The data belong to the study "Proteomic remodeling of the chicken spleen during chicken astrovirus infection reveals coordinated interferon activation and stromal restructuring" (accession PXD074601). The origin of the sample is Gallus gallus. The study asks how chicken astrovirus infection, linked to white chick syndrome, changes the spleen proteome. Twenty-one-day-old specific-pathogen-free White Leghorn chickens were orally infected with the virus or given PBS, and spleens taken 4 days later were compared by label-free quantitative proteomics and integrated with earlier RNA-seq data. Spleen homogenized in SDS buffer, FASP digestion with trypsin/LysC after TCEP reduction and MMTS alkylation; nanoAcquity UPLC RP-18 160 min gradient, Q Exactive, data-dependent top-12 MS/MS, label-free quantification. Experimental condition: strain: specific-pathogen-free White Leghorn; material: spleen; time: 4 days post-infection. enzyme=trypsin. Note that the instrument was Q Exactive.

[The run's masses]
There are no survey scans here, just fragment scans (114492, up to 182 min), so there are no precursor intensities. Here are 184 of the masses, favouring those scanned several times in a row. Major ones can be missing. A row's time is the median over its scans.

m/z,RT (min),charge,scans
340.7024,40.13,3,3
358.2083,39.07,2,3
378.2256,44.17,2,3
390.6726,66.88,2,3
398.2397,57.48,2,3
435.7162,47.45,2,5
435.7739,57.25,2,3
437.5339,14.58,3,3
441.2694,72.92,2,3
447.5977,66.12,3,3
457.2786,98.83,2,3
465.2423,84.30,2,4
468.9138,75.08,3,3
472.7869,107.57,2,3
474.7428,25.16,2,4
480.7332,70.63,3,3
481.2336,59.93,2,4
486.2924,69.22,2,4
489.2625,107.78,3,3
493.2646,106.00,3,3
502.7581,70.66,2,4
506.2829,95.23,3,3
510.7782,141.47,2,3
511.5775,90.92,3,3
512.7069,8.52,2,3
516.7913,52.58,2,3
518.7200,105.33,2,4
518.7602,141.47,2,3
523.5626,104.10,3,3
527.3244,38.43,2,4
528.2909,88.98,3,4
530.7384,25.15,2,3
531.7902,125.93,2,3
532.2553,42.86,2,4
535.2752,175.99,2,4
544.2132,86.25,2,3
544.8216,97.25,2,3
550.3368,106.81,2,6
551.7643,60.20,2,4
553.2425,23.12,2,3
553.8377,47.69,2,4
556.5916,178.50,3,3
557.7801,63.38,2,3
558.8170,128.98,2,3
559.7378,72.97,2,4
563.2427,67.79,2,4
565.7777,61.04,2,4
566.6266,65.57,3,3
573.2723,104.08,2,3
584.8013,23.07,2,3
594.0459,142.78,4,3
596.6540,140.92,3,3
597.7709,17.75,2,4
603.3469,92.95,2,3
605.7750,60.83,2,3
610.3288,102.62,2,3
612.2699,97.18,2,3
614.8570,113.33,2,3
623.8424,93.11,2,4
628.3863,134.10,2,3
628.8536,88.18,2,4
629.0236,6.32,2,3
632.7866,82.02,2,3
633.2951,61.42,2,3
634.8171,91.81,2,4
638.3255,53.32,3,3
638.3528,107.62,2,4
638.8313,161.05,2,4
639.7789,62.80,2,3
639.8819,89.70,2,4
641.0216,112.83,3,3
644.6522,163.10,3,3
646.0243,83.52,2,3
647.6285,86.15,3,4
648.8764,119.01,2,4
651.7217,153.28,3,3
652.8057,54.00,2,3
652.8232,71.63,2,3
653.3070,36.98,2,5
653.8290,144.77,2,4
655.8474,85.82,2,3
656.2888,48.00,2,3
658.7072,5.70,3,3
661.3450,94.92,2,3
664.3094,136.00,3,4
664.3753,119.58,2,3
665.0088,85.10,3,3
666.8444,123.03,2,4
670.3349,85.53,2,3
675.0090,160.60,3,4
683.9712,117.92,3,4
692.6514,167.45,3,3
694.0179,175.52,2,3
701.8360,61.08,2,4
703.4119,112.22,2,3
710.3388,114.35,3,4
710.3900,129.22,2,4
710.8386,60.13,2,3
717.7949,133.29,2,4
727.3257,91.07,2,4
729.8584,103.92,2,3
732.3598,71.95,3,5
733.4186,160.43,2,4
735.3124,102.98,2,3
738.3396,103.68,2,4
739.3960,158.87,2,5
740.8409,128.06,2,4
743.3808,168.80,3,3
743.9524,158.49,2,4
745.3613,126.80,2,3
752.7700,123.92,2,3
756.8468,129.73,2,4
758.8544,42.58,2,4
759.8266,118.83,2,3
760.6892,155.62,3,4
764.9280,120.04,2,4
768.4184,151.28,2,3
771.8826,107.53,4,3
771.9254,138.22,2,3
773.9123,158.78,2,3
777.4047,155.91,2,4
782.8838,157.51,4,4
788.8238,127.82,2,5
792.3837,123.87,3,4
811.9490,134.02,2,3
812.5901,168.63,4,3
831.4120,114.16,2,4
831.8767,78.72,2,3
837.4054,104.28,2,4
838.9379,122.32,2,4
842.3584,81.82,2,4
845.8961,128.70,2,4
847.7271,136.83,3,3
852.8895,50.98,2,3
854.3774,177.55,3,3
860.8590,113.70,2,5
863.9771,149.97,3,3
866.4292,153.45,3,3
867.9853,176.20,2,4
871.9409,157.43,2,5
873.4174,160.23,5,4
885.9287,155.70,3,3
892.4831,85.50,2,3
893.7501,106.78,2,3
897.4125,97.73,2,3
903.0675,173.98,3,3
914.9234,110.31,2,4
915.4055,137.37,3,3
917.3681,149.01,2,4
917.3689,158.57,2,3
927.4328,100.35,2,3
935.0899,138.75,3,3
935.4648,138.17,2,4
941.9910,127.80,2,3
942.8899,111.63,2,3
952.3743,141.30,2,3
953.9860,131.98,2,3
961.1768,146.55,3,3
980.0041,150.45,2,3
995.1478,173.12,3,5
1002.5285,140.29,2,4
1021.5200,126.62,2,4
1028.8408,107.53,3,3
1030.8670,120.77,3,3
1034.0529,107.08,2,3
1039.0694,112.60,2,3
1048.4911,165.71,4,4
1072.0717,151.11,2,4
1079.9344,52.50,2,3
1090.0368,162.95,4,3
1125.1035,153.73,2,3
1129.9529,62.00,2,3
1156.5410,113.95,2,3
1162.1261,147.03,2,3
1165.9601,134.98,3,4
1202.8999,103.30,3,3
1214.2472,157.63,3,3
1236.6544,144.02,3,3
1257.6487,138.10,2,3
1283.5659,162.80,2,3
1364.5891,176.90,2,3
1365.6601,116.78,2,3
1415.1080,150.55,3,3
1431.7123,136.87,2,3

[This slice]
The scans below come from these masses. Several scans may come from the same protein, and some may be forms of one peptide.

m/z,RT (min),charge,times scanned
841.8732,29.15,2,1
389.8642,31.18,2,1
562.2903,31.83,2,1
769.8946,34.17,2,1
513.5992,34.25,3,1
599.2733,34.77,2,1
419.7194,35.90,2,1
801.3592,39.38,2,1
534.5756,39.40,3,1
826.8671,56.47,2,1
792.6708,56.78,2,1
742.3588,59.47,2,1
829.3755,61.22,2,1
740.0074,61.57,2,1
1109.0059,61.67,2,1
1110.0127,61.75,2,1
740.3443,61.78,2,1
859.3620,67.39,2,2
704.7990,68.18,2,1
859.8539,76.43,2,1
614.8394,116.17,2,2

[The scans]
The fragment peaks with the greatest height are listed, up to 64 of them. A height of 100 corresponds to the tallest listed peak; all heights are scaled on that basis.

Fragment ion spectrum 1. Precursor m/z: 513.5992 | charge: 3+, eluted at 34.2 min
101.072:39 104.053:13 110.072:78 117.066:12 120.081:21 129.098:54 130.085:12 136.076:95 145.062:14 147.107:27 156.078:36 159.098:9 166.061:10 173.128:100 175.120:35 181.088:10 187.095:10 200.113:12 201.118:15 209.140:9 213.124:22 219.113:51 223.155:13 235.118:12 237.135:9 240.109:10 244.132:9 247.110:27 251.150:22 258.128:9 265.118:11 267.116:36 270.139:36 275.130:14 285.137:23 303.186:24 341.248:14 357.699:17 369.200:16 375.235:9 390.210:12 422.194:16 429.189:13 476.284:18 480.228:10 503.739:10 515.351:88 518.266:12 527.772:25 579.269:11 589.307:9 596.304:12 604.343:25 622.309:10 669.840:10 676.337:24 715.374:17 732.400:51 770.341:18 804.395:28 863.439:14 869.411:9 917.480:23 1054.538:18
First choice: SIFHHIQSAQSQR
Est. probability: 0.99
Assignments: 175.120 -> y1, 390.210 -> y3, 518.266 -> y4, 589.307 -> y5, 676.337 -> y6, 804.395 -> y7, 917.480 -> y8, 1054.538 -> y9, 527.772 -> y9²⁺, 596.304 -> y10²⁺, 669.840 -> y11²⁺, 622.309 -> b5, 863.439 -> b7, 187.095 -> y3-NH3²⁺, 173.128 -> a2, 422.194 -> internal FHH, 101.072 -> immonium Q, 110.072 -> immonium H, 120.081 -> immonium F

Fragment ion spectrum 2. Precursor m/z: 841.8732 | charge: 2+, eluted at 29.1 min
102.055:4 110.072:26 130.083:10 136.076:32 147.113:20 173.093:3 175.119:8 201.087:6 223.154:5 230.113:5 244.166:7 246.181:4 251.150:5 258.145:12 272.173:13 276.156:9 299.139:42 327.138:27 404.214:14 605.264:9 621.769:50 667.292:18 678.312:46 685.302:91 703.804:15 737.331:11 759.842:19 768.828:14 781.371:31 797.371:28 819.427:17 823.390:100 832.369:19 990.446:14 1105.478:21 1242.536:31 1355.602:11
First choice: YYLHDDREGEGAEK as its M+1 isotope
Est. probability: 0.99
Assignments: 147.113 -> y1, 276.156 -> y2, 404.214 -> y4, 990.446 -> y9, 1105.478 -> y10, 1242.536 -> y11, 621.769 -> y11²⁺, 1355.602 -> y12, 678.312 -> y12²⁺, 759.842 -> y13²⁺, 327.138 -> b2, 703.804 -> b12²⁺, 258.145 -> y2-H2O, 299.139 -> a2, 832.369 -> precursor-H2O²⁺, 173.093 -> internal AE-CO, 201.087 -> internal AE, 223.154 -> internal LH-CO, 251.150 -> internal LH, 102.055 -> immonium E, 110.072 -> immonium H, 136.076 -> immonium Y

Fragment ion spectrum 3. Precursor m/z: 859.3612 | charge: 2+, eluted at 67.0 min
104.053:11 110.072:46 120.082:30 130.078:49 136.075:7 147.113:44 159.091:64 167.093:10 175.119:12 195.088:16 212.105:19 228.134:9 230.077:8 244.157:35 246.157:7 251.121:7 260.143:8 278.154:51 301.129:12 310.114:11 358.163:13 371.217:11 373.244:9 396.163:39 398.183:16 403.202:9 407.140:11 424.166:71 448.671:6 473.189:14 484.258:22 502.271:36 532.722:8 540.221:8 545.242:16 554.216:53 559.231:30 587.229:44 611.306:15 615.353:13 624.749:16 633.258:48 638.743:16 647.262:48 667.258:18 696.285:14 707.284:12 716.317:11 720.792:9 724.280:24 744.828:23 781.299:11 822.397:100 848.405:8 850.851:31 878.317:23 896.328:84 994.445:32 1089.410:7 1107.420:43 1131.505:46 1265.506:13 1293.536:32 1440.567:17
First choice: NDGHYHGDPNWFMK
Est. probability: 0.99
Assignments: 147.113 -> y1, 278.154 -> y2, 611.306 -> y4, 822.397 -> y6, 994.445 -> y8, 1131.505 -> y9, 716.317 -> y11²⁺, 744.828 -> y12²⁺, 230.077 -> b2, 724.280 -> b6, 781.299 -> b7, 896.328 -> b8, 448.671 -> b8²⁺, 1107.420 -> b10, 554.216 -> b10²⁺, 647.262 -> b11²⁺, 1440.567 -> b12, 720.792 -> b12²⁺, 260.143 -> y2-H2O, 878.317 -> b8-H2O, 1089.410 -> b10-H2O, 638.743 -> b11-NH3²⁺, 696.285 -> a6, 850.851 -> precursor-NH3²⁺, 167.093 -> internal GH-CO, 195.088 -> internal GH, 212.105 -> internal PN, 301.129 -> internal HY, 310.114 -> internal DGH, 398.183 -> internal PNW, 104.053 -> immonium M, 110.072 -> immonium H, 120.082 -> immonium F, 136.075 -> immonium Y, 159.091 -> immonium W

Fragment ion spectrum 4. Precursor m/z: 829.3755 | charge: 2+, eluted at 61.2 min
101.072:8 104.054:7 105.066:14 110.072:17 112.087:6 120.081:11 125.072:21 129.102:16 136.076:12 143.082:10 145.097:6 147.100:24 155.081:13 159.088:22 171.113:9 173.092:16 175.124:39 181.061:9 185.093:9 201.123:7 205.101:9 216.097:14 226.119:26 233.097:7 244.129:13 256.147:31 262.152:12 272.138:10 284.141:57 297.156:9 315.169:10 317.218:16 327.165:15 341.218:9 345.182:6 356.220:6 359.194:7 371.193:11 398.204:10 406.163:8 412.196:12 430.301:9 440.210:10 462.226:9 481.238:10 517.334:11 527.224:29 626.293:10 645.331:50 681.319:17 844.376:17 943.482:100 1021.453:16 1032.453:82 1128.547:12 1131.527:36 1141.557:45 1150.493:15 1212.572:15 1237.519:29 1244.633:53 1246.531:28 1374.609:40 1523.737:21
First choice: PWQDVSTYGSSSTSR
Est. probability: 0.99
Assignments: 262.152 -> y2, 681.319 -> y7, 844.376 -> y8, 1032.453 -> y10, 1131.527 -> y11, 1246.531 -> y12, 1374.609 -> y13, 284.141 -> b2, 412.196 -> b3, 527.224 -> b4, 626.293 -> b5, 345.182 -> y3-H2O, 256.147 -> a2, 101.072 -> immonium Q, 112.087 -> immonium R-NH3, 136.076 -> immonium Y

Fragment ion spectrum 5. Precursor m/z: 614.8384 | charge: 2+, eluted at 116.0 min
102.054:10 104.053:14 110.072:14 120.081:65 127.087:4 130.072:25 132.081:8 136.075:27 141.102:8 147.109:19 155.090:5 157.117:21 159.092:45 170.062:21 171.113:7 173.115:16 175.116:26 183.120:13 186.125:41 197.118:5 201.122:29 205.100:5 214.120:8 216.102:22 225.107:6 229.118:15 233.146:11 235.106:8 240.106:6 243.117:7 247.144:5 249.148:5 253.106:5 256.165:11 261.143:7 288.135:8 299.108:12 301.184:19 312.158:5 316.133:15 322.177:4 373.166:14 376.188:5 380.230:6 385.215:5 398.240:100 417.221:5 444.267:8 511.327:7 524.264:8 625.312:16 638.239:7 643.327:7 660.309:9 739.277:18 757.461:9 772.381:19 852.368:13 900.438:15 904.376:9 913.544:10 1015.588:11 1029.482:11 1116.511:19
First choice: WEGVVFLPPGK
Est. probability: 0.99
Assignments: 301.184 -> y3, 398.240 -> y4, 511.327 -> y5, 256.165 -> y5²⁺, 757.461 -> y7, 913.544 -> y9, 316.133 -> b2, 186.125 -> y2-H2O, 380.230 -> y4-H2O, 288.135 -> a2, 102.054 -> immonium E, 120.081 -> immonium F, 159.092 -> immonium W

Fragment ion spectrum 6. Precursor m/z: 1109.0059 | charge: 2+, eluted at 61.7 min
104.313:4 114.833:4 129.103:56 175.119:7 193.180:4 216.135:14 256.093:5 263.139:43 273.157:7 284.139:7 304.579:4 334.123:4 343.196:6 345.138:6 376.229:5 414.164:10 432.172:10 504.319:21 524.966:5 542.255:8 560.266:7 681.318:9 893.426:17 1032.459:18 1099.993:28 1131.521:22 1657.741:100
Relative to scan 4, this peptide measures about 559.26 Da heavier. The peaks in common include scan 4's y7, y10 and y11.
First choice: ASEGSKPWQDVSTYGSSSTSR
Est. probability: 0.90
Assignments: 175.119 -> y1, 681.318 -> y7, 1032.459 -> y10, 1131.521 -> y11, 1657.741 -> y15, 893.426 -> y16²⁺, 345.138 -> b4, 432.172 -> b5, 560.266 -> b6, 414.164 -> b5-H2O, 542.255 -> b6-H2O, 1099.993 -> precursor-H2O²⁺, 216.135 -> internal SK, 273.157 -> internal GSK, 284.139 -> internal PW

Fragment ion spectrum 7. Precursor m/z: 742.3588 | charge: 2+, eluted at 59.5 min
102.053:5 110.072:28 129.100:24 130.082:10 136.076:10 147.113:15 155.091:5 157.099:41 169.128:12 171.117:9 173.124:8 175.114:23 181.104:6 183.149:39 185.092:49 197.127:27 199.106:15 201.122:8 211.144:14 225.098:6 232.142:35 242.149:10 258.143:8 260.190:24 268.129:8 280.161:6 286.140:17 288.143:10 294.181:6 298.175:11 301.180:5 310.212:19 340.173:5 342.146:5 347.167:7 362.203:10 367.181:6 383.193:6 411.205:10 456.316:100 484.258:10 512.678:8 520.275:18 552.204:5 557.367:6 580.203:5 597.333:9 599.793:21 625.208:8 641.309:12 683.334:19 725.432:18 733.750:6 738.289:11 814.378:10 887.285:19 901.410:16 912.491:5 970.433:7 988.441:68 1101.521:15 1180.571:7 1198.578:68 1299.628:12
First choice: SPTPISSMYGTSQK
Est. probability: 0.99
Assignments: 147.113 -> y1, 362.203 -> y3, 520.275 -> y5, 683.334 -> y6, 814.378 -> y7, 901.410 -> y8, 988.441 -> y9, 1101.521 -> y10, 1198.578 -> y11, 599.793 -> y11²⁺, 1299.628 -> y12, 185.092 -> b2, 286.140 -> b3, 383.193 -> b4, 970.433 -> y9-H2O, 1180.571 -> y11-H2O, 641.309 -> y12-H2O²⁺, 268.129 -> b3-H2O, 157.099 -> a2, 258.143 -> a3, 183.149 -> internal PI-CO, 201.122 -> internal IS, 211.144 -> internal PI, 298.175 -> internal PIS, 136.076 -> immonium Y

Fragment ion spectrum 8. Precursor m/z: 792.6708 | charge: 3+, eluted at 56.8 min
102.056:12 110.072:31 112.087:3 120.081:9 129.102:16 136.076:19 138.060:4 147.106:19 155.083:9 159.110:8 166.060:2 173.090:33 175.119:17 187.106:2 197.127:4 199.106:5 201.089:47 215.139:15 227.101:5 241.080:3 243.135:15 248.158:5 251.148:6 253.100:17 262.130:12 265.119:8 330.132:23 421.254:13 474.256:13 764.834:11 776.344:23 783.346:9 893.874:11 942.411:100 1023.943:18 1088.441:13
First choice: AEEYPEETEEREESTTGFDK
Est. probability: 0.90
Assignments: 764.834 -> y13²⁺, 893.874 -> y15²⁺, 942.411 -> y16²⁺, 1023.943 -> y17²⁺, 201.089 -> b2, 330.132 -> b3, 129.102 -> y1-H2O, 173.090 -> a2, 199.106 -> internal PE-CO, 227.101 -> internal PE, 102.056 -> immonium E, 112.087 -> immonium R-NH3, 120.081 -> immonium F, 136.076 -> immonium Y

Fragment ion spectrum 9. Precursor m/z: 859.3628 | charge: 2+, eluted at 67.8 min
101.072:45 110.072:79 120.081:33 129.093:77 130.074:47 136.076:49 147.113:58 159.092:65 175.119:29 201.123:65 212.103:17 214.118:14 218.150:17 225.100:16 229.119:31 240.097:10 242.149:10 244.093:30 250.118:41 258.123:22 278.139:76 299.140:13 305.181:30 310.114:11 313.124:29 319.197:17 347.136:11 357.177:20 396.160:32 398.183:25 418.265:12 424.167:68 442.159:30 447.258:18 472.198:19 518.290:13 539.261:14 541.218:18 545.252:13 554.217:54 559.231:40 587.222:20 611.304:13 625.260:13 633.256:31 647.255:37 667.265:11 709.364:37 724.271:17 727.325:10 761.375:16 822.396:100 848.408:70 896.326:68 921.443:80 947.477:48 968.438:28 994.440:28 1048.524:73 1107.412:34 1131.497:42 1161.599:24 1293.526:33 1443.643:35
The same precursor as scan 3. Recurring here: that scan's b10, b10²⁺, b11²⁺, y1, y4, y6, y8 and y9.
First choice: NDGHYHGDPNWFMK
Est. probability: 0.90
Assignments: 147.113 -> y1, 611.304 -> y4, 822.396 -> y6, 994.440 -> y8, 1131.497 -> y9, 587.222 -> b5, 724.271 -> b6, 896.326 -> b8, 1107.412 -> b10, 554.217 -> b10²⁺, 1293.526 -> b11, 647.255 -> b11²⁺, 310.114 -> internal DGH, 398.183 -> internal PNW, 545.252 -> internal PNWF, 110.072 -> immonium H, 120.081 -> immonium F, 136.076 -> immonium Y, 159.092 -> immonium W

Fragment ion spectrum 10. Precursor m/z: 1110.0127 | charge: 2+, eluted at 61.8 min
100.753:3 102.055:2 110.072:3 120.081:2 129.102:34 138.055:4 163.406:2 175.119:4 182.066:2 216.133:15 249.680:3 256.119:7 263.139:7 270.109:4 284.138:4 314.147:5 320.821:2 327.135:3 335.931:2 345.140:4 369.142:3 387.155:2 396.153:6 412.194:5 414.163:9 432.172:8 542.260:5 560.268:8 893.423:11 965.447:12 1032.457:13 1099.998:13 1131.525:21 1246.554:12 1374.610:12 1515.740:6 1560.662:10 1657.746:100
First choice: ASEGSKPWQDVSTYGSSSTSR as its M+2 isotope
Est. probability: 0.99
Assignments: 175.119 -> y1, 1032.457 -> y10, 1131.525 -> y11, 1246.554 -> y12, 1374.610 -> y13, 1657.746 -> y15, 893.423 -> y16²⁺, 965.447 -> y18²⁺, 345.140 -> b4, 432.172 -> b5, 560.268 -> b6, 270.109 -> b3-H2O, 414.163 -> b5-H2O, 542.260 -> b6-H2O, 1099.998 -> precursor-H2O²⁺, 216.133 -> internal SK, 284.138 -> internal PW, 412.194 -> internal PWQ, 102.055 -> immonium E

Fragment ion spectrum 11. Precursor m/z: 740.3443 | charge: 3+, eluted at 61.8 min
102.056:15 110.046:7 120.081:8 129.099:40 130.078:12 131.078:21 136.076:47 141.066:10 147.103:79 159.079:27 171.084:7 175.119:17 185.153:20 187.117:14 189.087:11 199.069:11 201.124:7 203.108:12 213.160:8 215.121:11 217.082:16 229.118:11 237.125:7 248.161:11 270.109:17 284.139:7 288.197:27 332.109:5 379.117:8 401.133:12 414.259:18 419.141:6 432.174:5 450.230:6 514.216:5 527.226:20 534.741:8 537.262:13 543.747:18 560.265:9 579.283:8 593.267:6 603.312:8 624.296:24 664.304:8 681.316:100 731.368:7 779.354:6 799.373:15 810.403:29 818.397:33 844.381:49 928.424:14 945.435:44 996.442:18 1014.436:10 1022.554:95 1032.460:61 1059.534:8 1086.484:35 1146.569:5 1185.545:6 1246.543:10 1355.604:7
First choice: ASEGSKPWQDVSTYGSSSTSR as its M+2 isotope
Est. probability: 0.99
Assignments: 175.119 -> y1, 450.230 -> y4, 537.262 -> y5, 624.296 -> y6, 681.316 -> y7, 844.381 -> y8, 945.435 -> y9, 1032.460 -> y10, 1246.543 -> y12, 159.079 -> b2, 432.174 -> b5, 560.265 -> b6, 1086.484 -> b10, 543.747 -> b10²⁺, 1185.545 -> b11, 1014.436 -> y10-H2O, 928.424 -> y17-NH3²⁺, 141.066 -> b2-H2O, 270.109 -> b3-H2O, 534.741 -> b10-H2O²⁺, 189.087 -> internal ST, 199.069 -> internal SE-H2O, 217.082 -> internal SE, 284.139 -> internal PW, 527.226 -> internal PWQD, 102.056 -> immonium E, 136.076 -> immonium Y

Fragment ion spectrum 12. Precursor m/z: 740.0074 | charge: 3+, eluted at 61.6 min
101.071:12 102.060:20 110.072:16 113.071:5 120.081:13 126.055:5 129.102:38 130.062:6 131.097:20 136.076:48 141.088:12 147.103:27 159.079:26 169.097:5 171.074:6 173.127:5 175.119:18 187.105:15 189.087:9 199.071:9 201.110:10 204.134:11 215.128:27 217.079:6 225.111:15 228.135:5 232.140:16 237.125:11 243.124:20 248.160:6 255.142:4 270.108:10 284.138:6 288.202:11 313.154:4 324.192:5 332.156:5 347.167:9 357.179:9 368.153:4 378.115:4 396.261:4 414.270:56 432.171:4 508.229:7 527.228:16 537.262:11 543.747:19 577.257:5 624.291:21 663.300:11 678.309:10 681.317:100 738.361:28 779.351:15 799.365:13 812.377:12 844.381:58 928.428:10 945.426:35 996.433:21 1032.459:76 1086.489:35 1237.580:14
First choice: ASEGSKPWQDVSTYGSSSTSR as its M+1 isotope
Est. probability: 0.99
Assignments: 175.119 -> y1, 537.262 -> y5, 624.291 -> y6, 681.317 -> y7, 844.381 -> y8, 945.426 -> y9, 1032.459 -> y10, 159.079 -> b2, 432.171 -> b5, 1086.489 -> b10, 543.747 -> b10²⁺, 663.300 -> y7-H2O, 332.156 -> y7-H2O²⁺, 928.428 -> y17-NH3²⁺, 270.108 -> b3-H2O, 678.309 -> b13-H2O²⁺, 189.087 -> internal ST, 284.138 -> internal PW, 527.228 -> internal PWQD, 101.071 -> immonium Q, 136.076 -> immonium Y

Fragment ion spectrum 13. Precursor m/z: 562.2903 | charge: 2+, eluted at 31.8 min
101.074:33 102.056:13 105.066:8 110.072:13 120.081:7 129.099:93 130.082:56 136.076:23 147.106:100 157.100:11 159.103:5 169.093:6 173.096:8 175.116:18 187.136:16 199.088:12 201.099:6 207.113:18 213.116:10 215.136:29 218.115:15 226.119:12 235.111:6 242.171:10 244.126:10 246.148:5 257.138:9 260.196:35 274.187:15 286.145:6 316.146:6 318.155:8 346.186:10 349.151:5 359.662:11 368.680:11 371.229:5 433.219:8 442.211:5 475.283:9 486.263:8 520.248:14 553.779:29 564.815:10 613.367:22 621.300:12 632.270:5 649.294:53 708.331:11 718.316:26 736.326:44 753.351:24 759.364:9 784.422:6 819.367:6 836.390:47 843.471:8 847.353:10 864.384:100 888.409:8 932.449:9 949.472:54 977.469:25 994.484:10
First choice: REFSESQLK
Est. probability: 0.99
Assignments: 260.196 -> y2, 475.283 -> y4, 346.186 -> y6²⁺, 433.219 -> b3, 520.248 -> b4, 649.294 -> b5, 736.326 -> b6, 864.384 -> b7, 977.469 -> b8, 371.229 -> y3-NH3, 632.270 -> b5-NH3, 316.146 -> b5-H2O²⁺, 718.316 -> b6-H2O, 359.662 -> b6-H2O²⁺, 847.353 -> b7-NH3, 621.300 -> a5, 708.331 -> a6, 836.390 -> a7, 949.472 -> a8, 553.779 -> precursor-NH3²⁺, 102.056 -> immonium E, 120.081 -> immonium F

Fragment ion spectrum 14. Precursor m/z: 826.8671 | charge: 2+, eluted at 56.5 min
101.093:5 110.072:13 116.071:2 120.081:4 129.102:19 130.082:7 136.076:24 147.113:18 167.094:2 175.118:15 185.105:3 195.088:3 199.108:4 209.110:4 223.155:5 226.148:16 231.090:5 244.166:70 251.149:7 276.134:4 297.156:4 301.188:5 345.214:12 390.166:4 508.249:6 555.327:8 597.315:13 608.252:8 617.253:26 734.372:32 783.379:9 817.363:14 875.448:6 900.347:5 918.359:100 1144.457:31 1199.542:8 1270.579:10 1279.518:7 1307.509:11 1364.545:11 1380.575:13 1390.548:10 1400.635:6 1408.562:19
First choice: SREEDWDPEYTPK as its M+1 isotope
Est. probability: 0.99
Assignments: 147.113 -> y1, 244.166 -> y2, 345.214 -> y3, 734.372 -> y6, 617.253 -> b5, 918.359 -> b7, 1144.457 -> b9, 1307.509 -> b10, 1408.562 -> b11, 129.102 -> y1-H2O, 900.347 -> b7-H2O, 1390.548 -> b11-H2O, 1279.518 -> a10, 1380.575 -> a11, 817.363 -> precursor-H2O²⁺, 199.108 -> internal TP, 390.166 -> internal PEY, 136.076 -> immonium Y

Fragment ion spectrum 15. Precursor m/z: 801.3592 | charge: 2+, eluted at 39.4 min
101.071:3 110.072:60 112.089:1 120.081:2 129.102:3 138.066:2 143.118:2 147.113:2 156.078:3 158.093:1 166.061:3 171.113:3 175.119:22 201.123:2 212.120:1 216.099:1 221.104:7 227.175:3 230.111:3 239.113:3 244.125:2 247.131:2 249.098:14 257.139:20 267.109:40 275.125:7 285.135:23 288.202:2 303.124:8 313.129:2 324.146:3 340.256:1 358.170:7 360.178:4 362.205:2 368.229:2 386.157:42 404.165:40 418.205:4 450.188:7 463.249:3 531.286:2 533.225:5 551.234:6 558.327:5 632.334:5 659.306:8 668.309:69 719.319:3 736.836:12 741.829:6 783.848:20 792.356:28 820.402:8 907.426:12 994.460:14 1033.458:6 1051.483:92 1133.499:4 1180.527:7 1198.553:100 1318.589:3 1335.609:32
First choice: EHHFGSSGMTLNER
Est. probability: 0.99
Assignments: 175.119 -> y1, 418.205 -> y3, 531.286 -> y4, 632.334 -> y5, 820.402 -> y7, 907.426 -> y8, 994.460 -> y9, 1051.483 -> y10, 1198.553 -> y11, 1335.609 -> y12, 668.309 -> y12²⁺, 736.836 -> y13²⁺, 267.109 -> b2, 404.165 -> b3, 551.234 -> b4, 158.093 -> y1-NH3, 1180.527 -> y11-H2O, 1318.589 -> y12-NH3, 659.306 -> y12-H2O²⁺, 249.098 -> b2-H2O, 386.157 -> b3-H2O, 533.225 -> b4-H2O, 239.113 -> a2, 792.356 -> precursor-H2O²⁺, 247.131 -> internal HH-CO, 257.139 -> internal HF-CO, 275.125 -> internal HH, 285.135 -> internal HF, 110.072 -> immonium H, 120.081 -> immonium F

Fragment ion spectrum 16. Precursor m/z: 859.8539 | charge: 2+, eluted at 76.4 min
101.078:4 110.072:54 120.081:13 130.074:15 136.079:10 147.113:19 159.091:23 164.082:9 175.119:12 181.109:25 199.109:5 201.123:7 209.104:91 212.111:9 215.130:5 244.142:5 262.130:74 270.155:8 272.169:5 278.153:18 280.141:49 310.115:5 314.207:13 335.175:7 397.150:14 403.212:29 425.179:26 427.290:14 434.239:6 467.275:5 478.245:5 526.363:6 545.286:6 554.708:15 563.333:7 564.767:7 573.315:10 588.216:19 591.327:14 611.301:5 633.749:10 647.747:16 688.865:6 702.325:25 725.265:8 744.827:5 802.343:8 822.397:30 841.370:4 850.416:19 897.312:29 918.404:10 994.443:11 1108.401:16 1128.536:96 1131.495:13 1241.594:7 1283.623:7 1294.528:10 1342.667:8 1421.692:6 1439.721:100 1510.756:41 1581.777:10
Compared with scan 9, the neutral mass is about 0.98 Da heavier. The peaks in common include that scan's y1, y4, y6, y8 and y9. Moved by the same mass, divided by the ion's charge: that scan's b6 to 725.265, b8 to 897.312, b10 to 1108.401, b10²⁺ to 554.708, b11²⁺ to 647.747.
First choice: N(+0.98)DGHYHGDPNWFMK
Est. probability: 0.99
Assignments: 147.113 -> y1, 278.153 -> y2, 611.301 -> y4, 822.397 -> y6, 994.443 -> y8, 1131.495 -> y9, 744.827 -> y12²⁺, 802.343 -> y13²⁺, 725.265 -> b6, 897.312 -> b8, 1108.401 -> b10, 554.708 -> b10²⁺, 647.747 -> b11²⁺, 310.115 -> internal DGH, 110.072 -> immonium H, 120.081 -> immonium F, 159.091 -> immonium W

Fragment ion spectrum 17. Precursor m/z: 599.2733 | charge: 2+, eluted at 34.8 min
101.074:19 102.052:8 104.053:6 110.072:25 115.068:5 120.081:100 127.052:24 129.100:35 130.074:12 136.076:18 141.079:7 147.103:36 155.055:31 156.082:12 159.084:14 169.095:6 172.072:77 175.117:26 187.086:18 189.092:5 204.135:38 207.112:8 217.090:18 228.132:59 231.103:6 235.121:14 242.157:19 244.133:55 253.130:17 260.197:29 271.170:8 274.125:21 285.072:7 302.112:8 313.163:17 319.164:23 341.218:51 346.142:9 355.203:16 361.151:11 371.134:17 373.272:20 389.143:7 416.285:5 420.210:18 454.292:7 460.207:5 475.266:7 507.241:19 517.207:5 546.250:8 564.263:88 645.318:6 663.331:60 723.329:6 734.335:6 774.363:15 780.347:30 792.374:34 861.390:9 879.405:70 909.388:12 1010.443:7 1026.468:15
First choice: GNFSEVGSTDGK
Est. probability: 0.99
Assignments: 204.135 -> y2, 319.164 -> y3, 420.210 -> y4, 507.241 -> y5, 564.263 -> y6, 663.331 -> y7, 792.374 -> y8, 879.405 -> y9, 1026.468 -> y10, 172.072 -> b2, 546.250 -> y6-H2O, 274.125 -> y6-NH3²⁺, 645.318 -> y7-H2O, 774.363 -> y8-H2O, 302.112 -> b3-NH3, 389.143 -> b4-NH3, 517.207 -> b5-H2O, 120.081 -> immonium F

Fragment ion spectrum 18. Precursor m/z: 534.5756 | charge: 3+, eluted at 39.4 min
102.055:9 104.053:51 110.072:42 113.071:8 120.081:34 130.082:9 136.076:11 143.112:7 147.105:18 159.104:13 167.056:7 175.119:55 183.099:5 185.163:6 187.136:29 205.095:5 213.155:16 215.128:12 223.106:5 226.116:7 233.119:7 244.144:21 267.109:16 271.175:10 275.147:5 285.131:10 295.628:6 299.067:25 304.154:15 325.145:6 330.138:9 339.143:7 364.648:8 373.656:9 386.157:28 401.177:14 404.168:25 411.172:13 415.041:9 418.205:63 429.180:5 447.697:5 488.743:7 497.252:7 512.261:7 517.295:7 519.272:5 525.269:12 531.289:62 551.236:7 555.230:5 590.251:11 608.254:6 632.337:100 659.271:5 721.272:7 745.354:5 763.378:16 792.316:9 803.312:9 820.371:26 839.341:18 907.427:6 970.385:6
The same neutral mass as scan 15, at another charge and at about the same time. The peaks in common include that scan's b2, b3, b4, y1, y3, y4, y5 and y8.
First choice: EHHFGSSGMTLNER
Est. probability: 0.99
Assignments: 175.119 -> y1, 418.205 -> y3, 531.289 -> y4, 632.337 -> y5, 763.378 -> y6, 907.427 -> y8, 267.109 -> b2, 404.168 -> b3, 551.236 -> b4, 608.254 -> b5, 839.341 -> b8, 970.385 -> b9, 401.177 -> y3-NH3, 386.157 -> b3-H2O, 590.251 -> b5-H2O, 295.628 -> b5-H2O²⁺, 339.143 -> b6-H2O²⁺, 411.172 -> b8-H2O²⁺, 102.055 -> a1, 104.053 -> immonium M, 110.072 -> immonium H, 120.081 -> immonium F

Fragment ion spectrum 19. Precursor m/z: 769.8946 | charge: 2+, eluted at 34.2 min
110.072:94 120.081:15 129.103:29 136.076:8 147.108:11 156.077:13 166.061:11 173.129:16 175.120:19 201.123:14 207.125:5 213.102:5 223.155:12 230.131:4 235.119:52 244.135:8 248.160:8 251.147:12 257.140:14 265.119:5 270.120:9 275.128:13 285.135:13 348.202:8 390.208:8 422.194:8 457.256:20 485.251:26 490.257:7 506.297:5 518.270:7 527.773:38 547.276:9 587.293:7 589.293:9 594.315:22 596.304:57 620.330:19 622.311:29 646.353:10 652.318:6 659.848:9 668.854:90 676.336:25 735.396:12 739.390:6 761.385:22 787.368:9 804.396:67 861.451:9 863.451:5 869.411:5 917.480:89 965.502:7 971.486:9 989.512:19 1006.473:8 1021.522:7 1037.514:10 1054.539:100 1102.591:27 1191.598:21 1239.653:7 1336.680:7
Same neutral mass as scan 1, in a different charge state and at about the same time. Shared peaks include that scan's y3, y4, y6, y7, y8, y9, y9²⁺ and y10²⁺.
First choice: SIFHHIQSAQSQR
Est. probability: 0.99
Assignments: 175.120 -> y1, 390.208 -> y3, 518.270 -> y4, 676.336 -> y6, 804.396 -> y7, 917.480 -> y8, 1054.539 -> y9, 527.773 -> y9²⁺, 1191.598 -> y10, 596.304 -> y10²⁺, 201.123 -> b2, 485.251 -> b4, 622.311 -> b5, 735.396 -> b6, 863.451 -> b7, 1021.522 -> b9, 787.368 -> y7-NH3, 1037.514 -> y9-NH3, 587.293 -> y10-H2O²⁺, 173.129 -> a2, 457.256 -> a4, 594.315 -> a5, 761.385 -> precursor-NH3²⁺, 257.140 -> internal FH-CO, 285.135 -> internal FH, 422.194 -> internal FHH, 110.072 -> immonium H, 120.081 -> immonium F

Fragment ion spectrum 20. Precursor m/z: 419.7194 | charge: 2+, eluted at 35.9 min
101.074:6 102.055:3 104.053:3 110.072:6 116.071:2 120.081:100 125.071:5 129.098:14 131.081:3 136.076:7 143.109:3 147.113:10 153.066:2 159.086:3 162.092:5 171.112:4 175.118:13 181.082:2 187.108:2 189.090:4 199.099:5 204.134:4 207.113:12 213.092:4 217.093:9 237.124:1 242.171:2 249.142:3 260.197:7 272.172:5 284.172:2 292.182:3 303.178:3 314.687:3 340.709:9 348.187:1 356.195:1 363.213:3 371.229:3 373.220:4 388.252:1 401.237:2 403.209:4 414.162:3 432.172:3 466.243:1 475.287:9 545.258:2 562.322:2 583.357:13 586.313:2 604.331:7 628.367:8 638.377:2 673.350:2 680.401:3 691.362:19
First choice: FSESQLK
Est. probability: 0.99
Assignments: 147.113 -> y1, 260.197 -> y2, 388.252 -> y3, 475.287 -> y4, 604.331 -> y5, 691.362 -> y6, 371.229 -> y3-NH3, 673.350 -> y6-H2O, 207.113 -> a2, 432.172 -> internal SESQ, 102.055 -> immonium E, 120.081 -> immonium F

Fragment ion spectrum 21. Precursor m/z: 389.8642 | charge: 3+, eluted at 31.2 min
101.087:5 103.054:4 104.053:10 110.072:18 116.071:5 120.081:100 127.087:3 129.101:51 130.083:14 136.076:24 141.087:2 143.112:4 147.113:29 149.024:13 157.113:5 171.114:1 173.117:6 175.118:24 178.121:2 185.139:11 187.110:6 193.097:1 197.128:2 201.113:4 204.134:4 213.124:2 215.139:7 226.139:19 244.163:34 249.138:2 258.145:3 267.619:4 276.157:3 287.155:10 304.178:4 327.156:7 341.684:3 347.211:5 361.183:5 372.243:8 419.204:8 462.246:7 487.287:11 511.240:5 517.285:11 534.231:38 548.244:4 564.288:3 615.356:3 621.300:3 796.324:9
First choice: FRDDFDKPK
Est. probability: 0.99
Assignments: 147.113 -> y1, 244.163 -> y2, 487.287 -> y4, 304.178 -> b2, 419.204 -> b3, 534.231 -> b4, 267.619 -> b4²⁺, 796.324 -> b6, 511.240 -> b8²⁺, 129.101 -> y1-H2O, 178.121 -> y3-NH3²⁺, 120.081 -> immonium F

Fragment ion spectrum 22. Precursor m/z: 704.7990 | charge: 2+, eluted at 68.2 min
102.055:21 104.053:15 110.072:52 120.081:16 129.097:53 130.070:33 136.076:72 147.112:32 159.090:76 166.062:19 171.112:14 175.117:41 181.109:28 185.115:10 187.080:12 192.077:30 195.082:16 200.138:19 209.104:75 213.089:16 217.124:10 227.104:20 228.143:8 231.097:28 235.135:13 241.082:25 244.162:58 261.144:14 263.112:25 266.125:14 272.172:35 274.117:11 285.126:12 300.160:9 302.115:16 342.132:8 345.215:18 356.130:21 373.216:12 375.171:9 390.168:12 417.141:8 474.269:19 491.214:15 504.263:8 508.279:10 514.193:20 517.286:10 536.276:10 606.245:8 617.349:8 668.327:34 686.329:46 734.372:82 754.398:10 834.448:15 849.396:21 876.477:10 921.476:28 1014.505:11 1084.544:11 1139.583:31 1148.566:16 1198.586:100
First choice: EEDWDPEYTPK
Est. probability: 0.90
Assignments: 147.112 -> y1, 244.162 -> y2, 345.215 -> y3, 508.279 -> y4, 734.372 -> y6, 849.396 -> y7, 241.082 -> b2-H2O, 102.055 -> a1, 231.097 -> a2, 342.132 -> internal DPE, 390.168 -> internal PEY, 417.141 -> internal DWD, 491.214 -> internal PEYT, 514.193 -> internal DWDP, 136.076 -> immonium Y, 159.090 -> immonium W

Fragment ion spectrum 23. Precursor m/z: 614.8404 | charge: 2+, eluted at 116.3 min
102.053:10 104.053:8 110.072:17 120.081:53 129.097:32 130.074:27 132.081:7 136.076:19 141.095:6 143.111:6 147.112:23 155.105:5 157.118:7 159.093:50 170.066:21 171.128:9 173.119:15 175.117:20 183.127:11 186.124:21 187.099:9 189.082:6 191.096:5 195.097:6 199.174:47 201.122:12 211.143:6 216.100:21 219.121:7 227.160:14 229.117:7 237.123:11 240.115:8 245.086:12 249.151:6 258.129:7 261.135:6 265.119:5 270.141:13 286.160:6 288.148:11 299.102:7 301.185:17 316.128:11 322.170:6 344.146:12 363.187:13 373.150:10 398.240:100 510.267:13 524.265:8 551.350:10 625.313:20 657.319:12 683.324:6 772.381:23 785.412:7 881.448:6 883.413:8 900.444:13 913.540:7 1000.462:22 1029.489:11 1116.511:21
The same precursor as scan 5 and at about the same time. Recurring here: that scan's b2, y3, y4 and y9.
First choice: WEGVVFLPPGK
Est. probability: 0.95
Assignments: 147.112 -> y1, 301.185 -> y3, 398.240 -> y4, 913.540 -> y9, 316.128 -> b2, 373.150 -> b3, 186.124 -> y2-H2O, 102.053 -> immonium E, 120.081 -> immonium F, 159.093 -> immonium W

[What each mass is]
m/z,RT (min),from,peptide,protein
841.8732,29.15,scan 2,YYLHDDREGEGAEK as its M+1 isotope,THRAP3
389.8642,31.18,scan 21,FRDDFDKPK,THRAP3
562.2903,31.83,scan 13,REFSESQLK,TAGLN
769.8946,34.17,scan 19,SIFHHIQSAQSQR,THRAP3
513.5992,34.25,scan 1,SIFHHIQSAQSQR,THRAP3
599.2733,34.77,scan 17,GNFSEVGSTDGK,THRAP3
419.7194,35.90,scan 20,FSESQLK,TAGLN
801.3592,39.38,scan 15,EHHFGSSGMTLNER,THRAP3
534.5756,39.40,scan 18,EHHFGSSGMTLNER,THRAP3
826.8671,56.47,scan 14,SREEDWDPEYTPK as its M+1 isotope,THRAP3
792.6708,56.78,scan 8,AEEYPEETEEREESTTGFDK,THRAP3
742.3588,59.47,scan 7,SPTPISSMYGTSQK,THRAP3
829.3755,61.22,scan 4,PWQDVSTYGSSSTSR,THRAP3
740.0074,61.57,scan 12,ASEGSKPWQDVSTYGSSSTSR as its M+1 isotope,THRAP3
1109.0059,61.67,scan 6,ASEGSKPWQDVSTYGSSSTSR,THRAP3
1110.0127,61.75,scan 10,ASEGSKPWQDVSTYGSSSTSR as its M+2 isotope,THRAP3
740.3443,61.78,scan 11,ASEGSKPWQDVSTYGSSSTSR as its M+2 isotope,THRAP3
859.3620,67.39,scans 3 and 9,NDGHYHGDPNWFMK,TAGLN
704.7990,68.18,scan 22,EEDWDPEYTPK,THRAP3
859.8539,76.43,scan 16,N(+0.98)DGHYHGDPNWFMK,TAGLN
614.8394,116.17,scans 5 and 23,WEGVVFLPPGK,THRAP3

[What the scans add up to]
- Scans 1, 2, 4, 5, 6, 7, 8, 10, 11, 12, 14, 15, 17, 18, 19, 21, 22 and 23: 12 peptides of Thyroid hormone receptor associated protein 3 (THRAP3, F1NY54). These scans cover residues 216-236, 320-333, 376-387, 414-422, 480-490, 621-633, 652-665, 803-822, 875-887 and 891-904 of its 966 residues.
- Scans 3, 9, 13, 16 and 20: 3 peptides of Transgelin (TAGLN, P19966). These scans cover residues 141-154 and 161-169 of its 200 residues.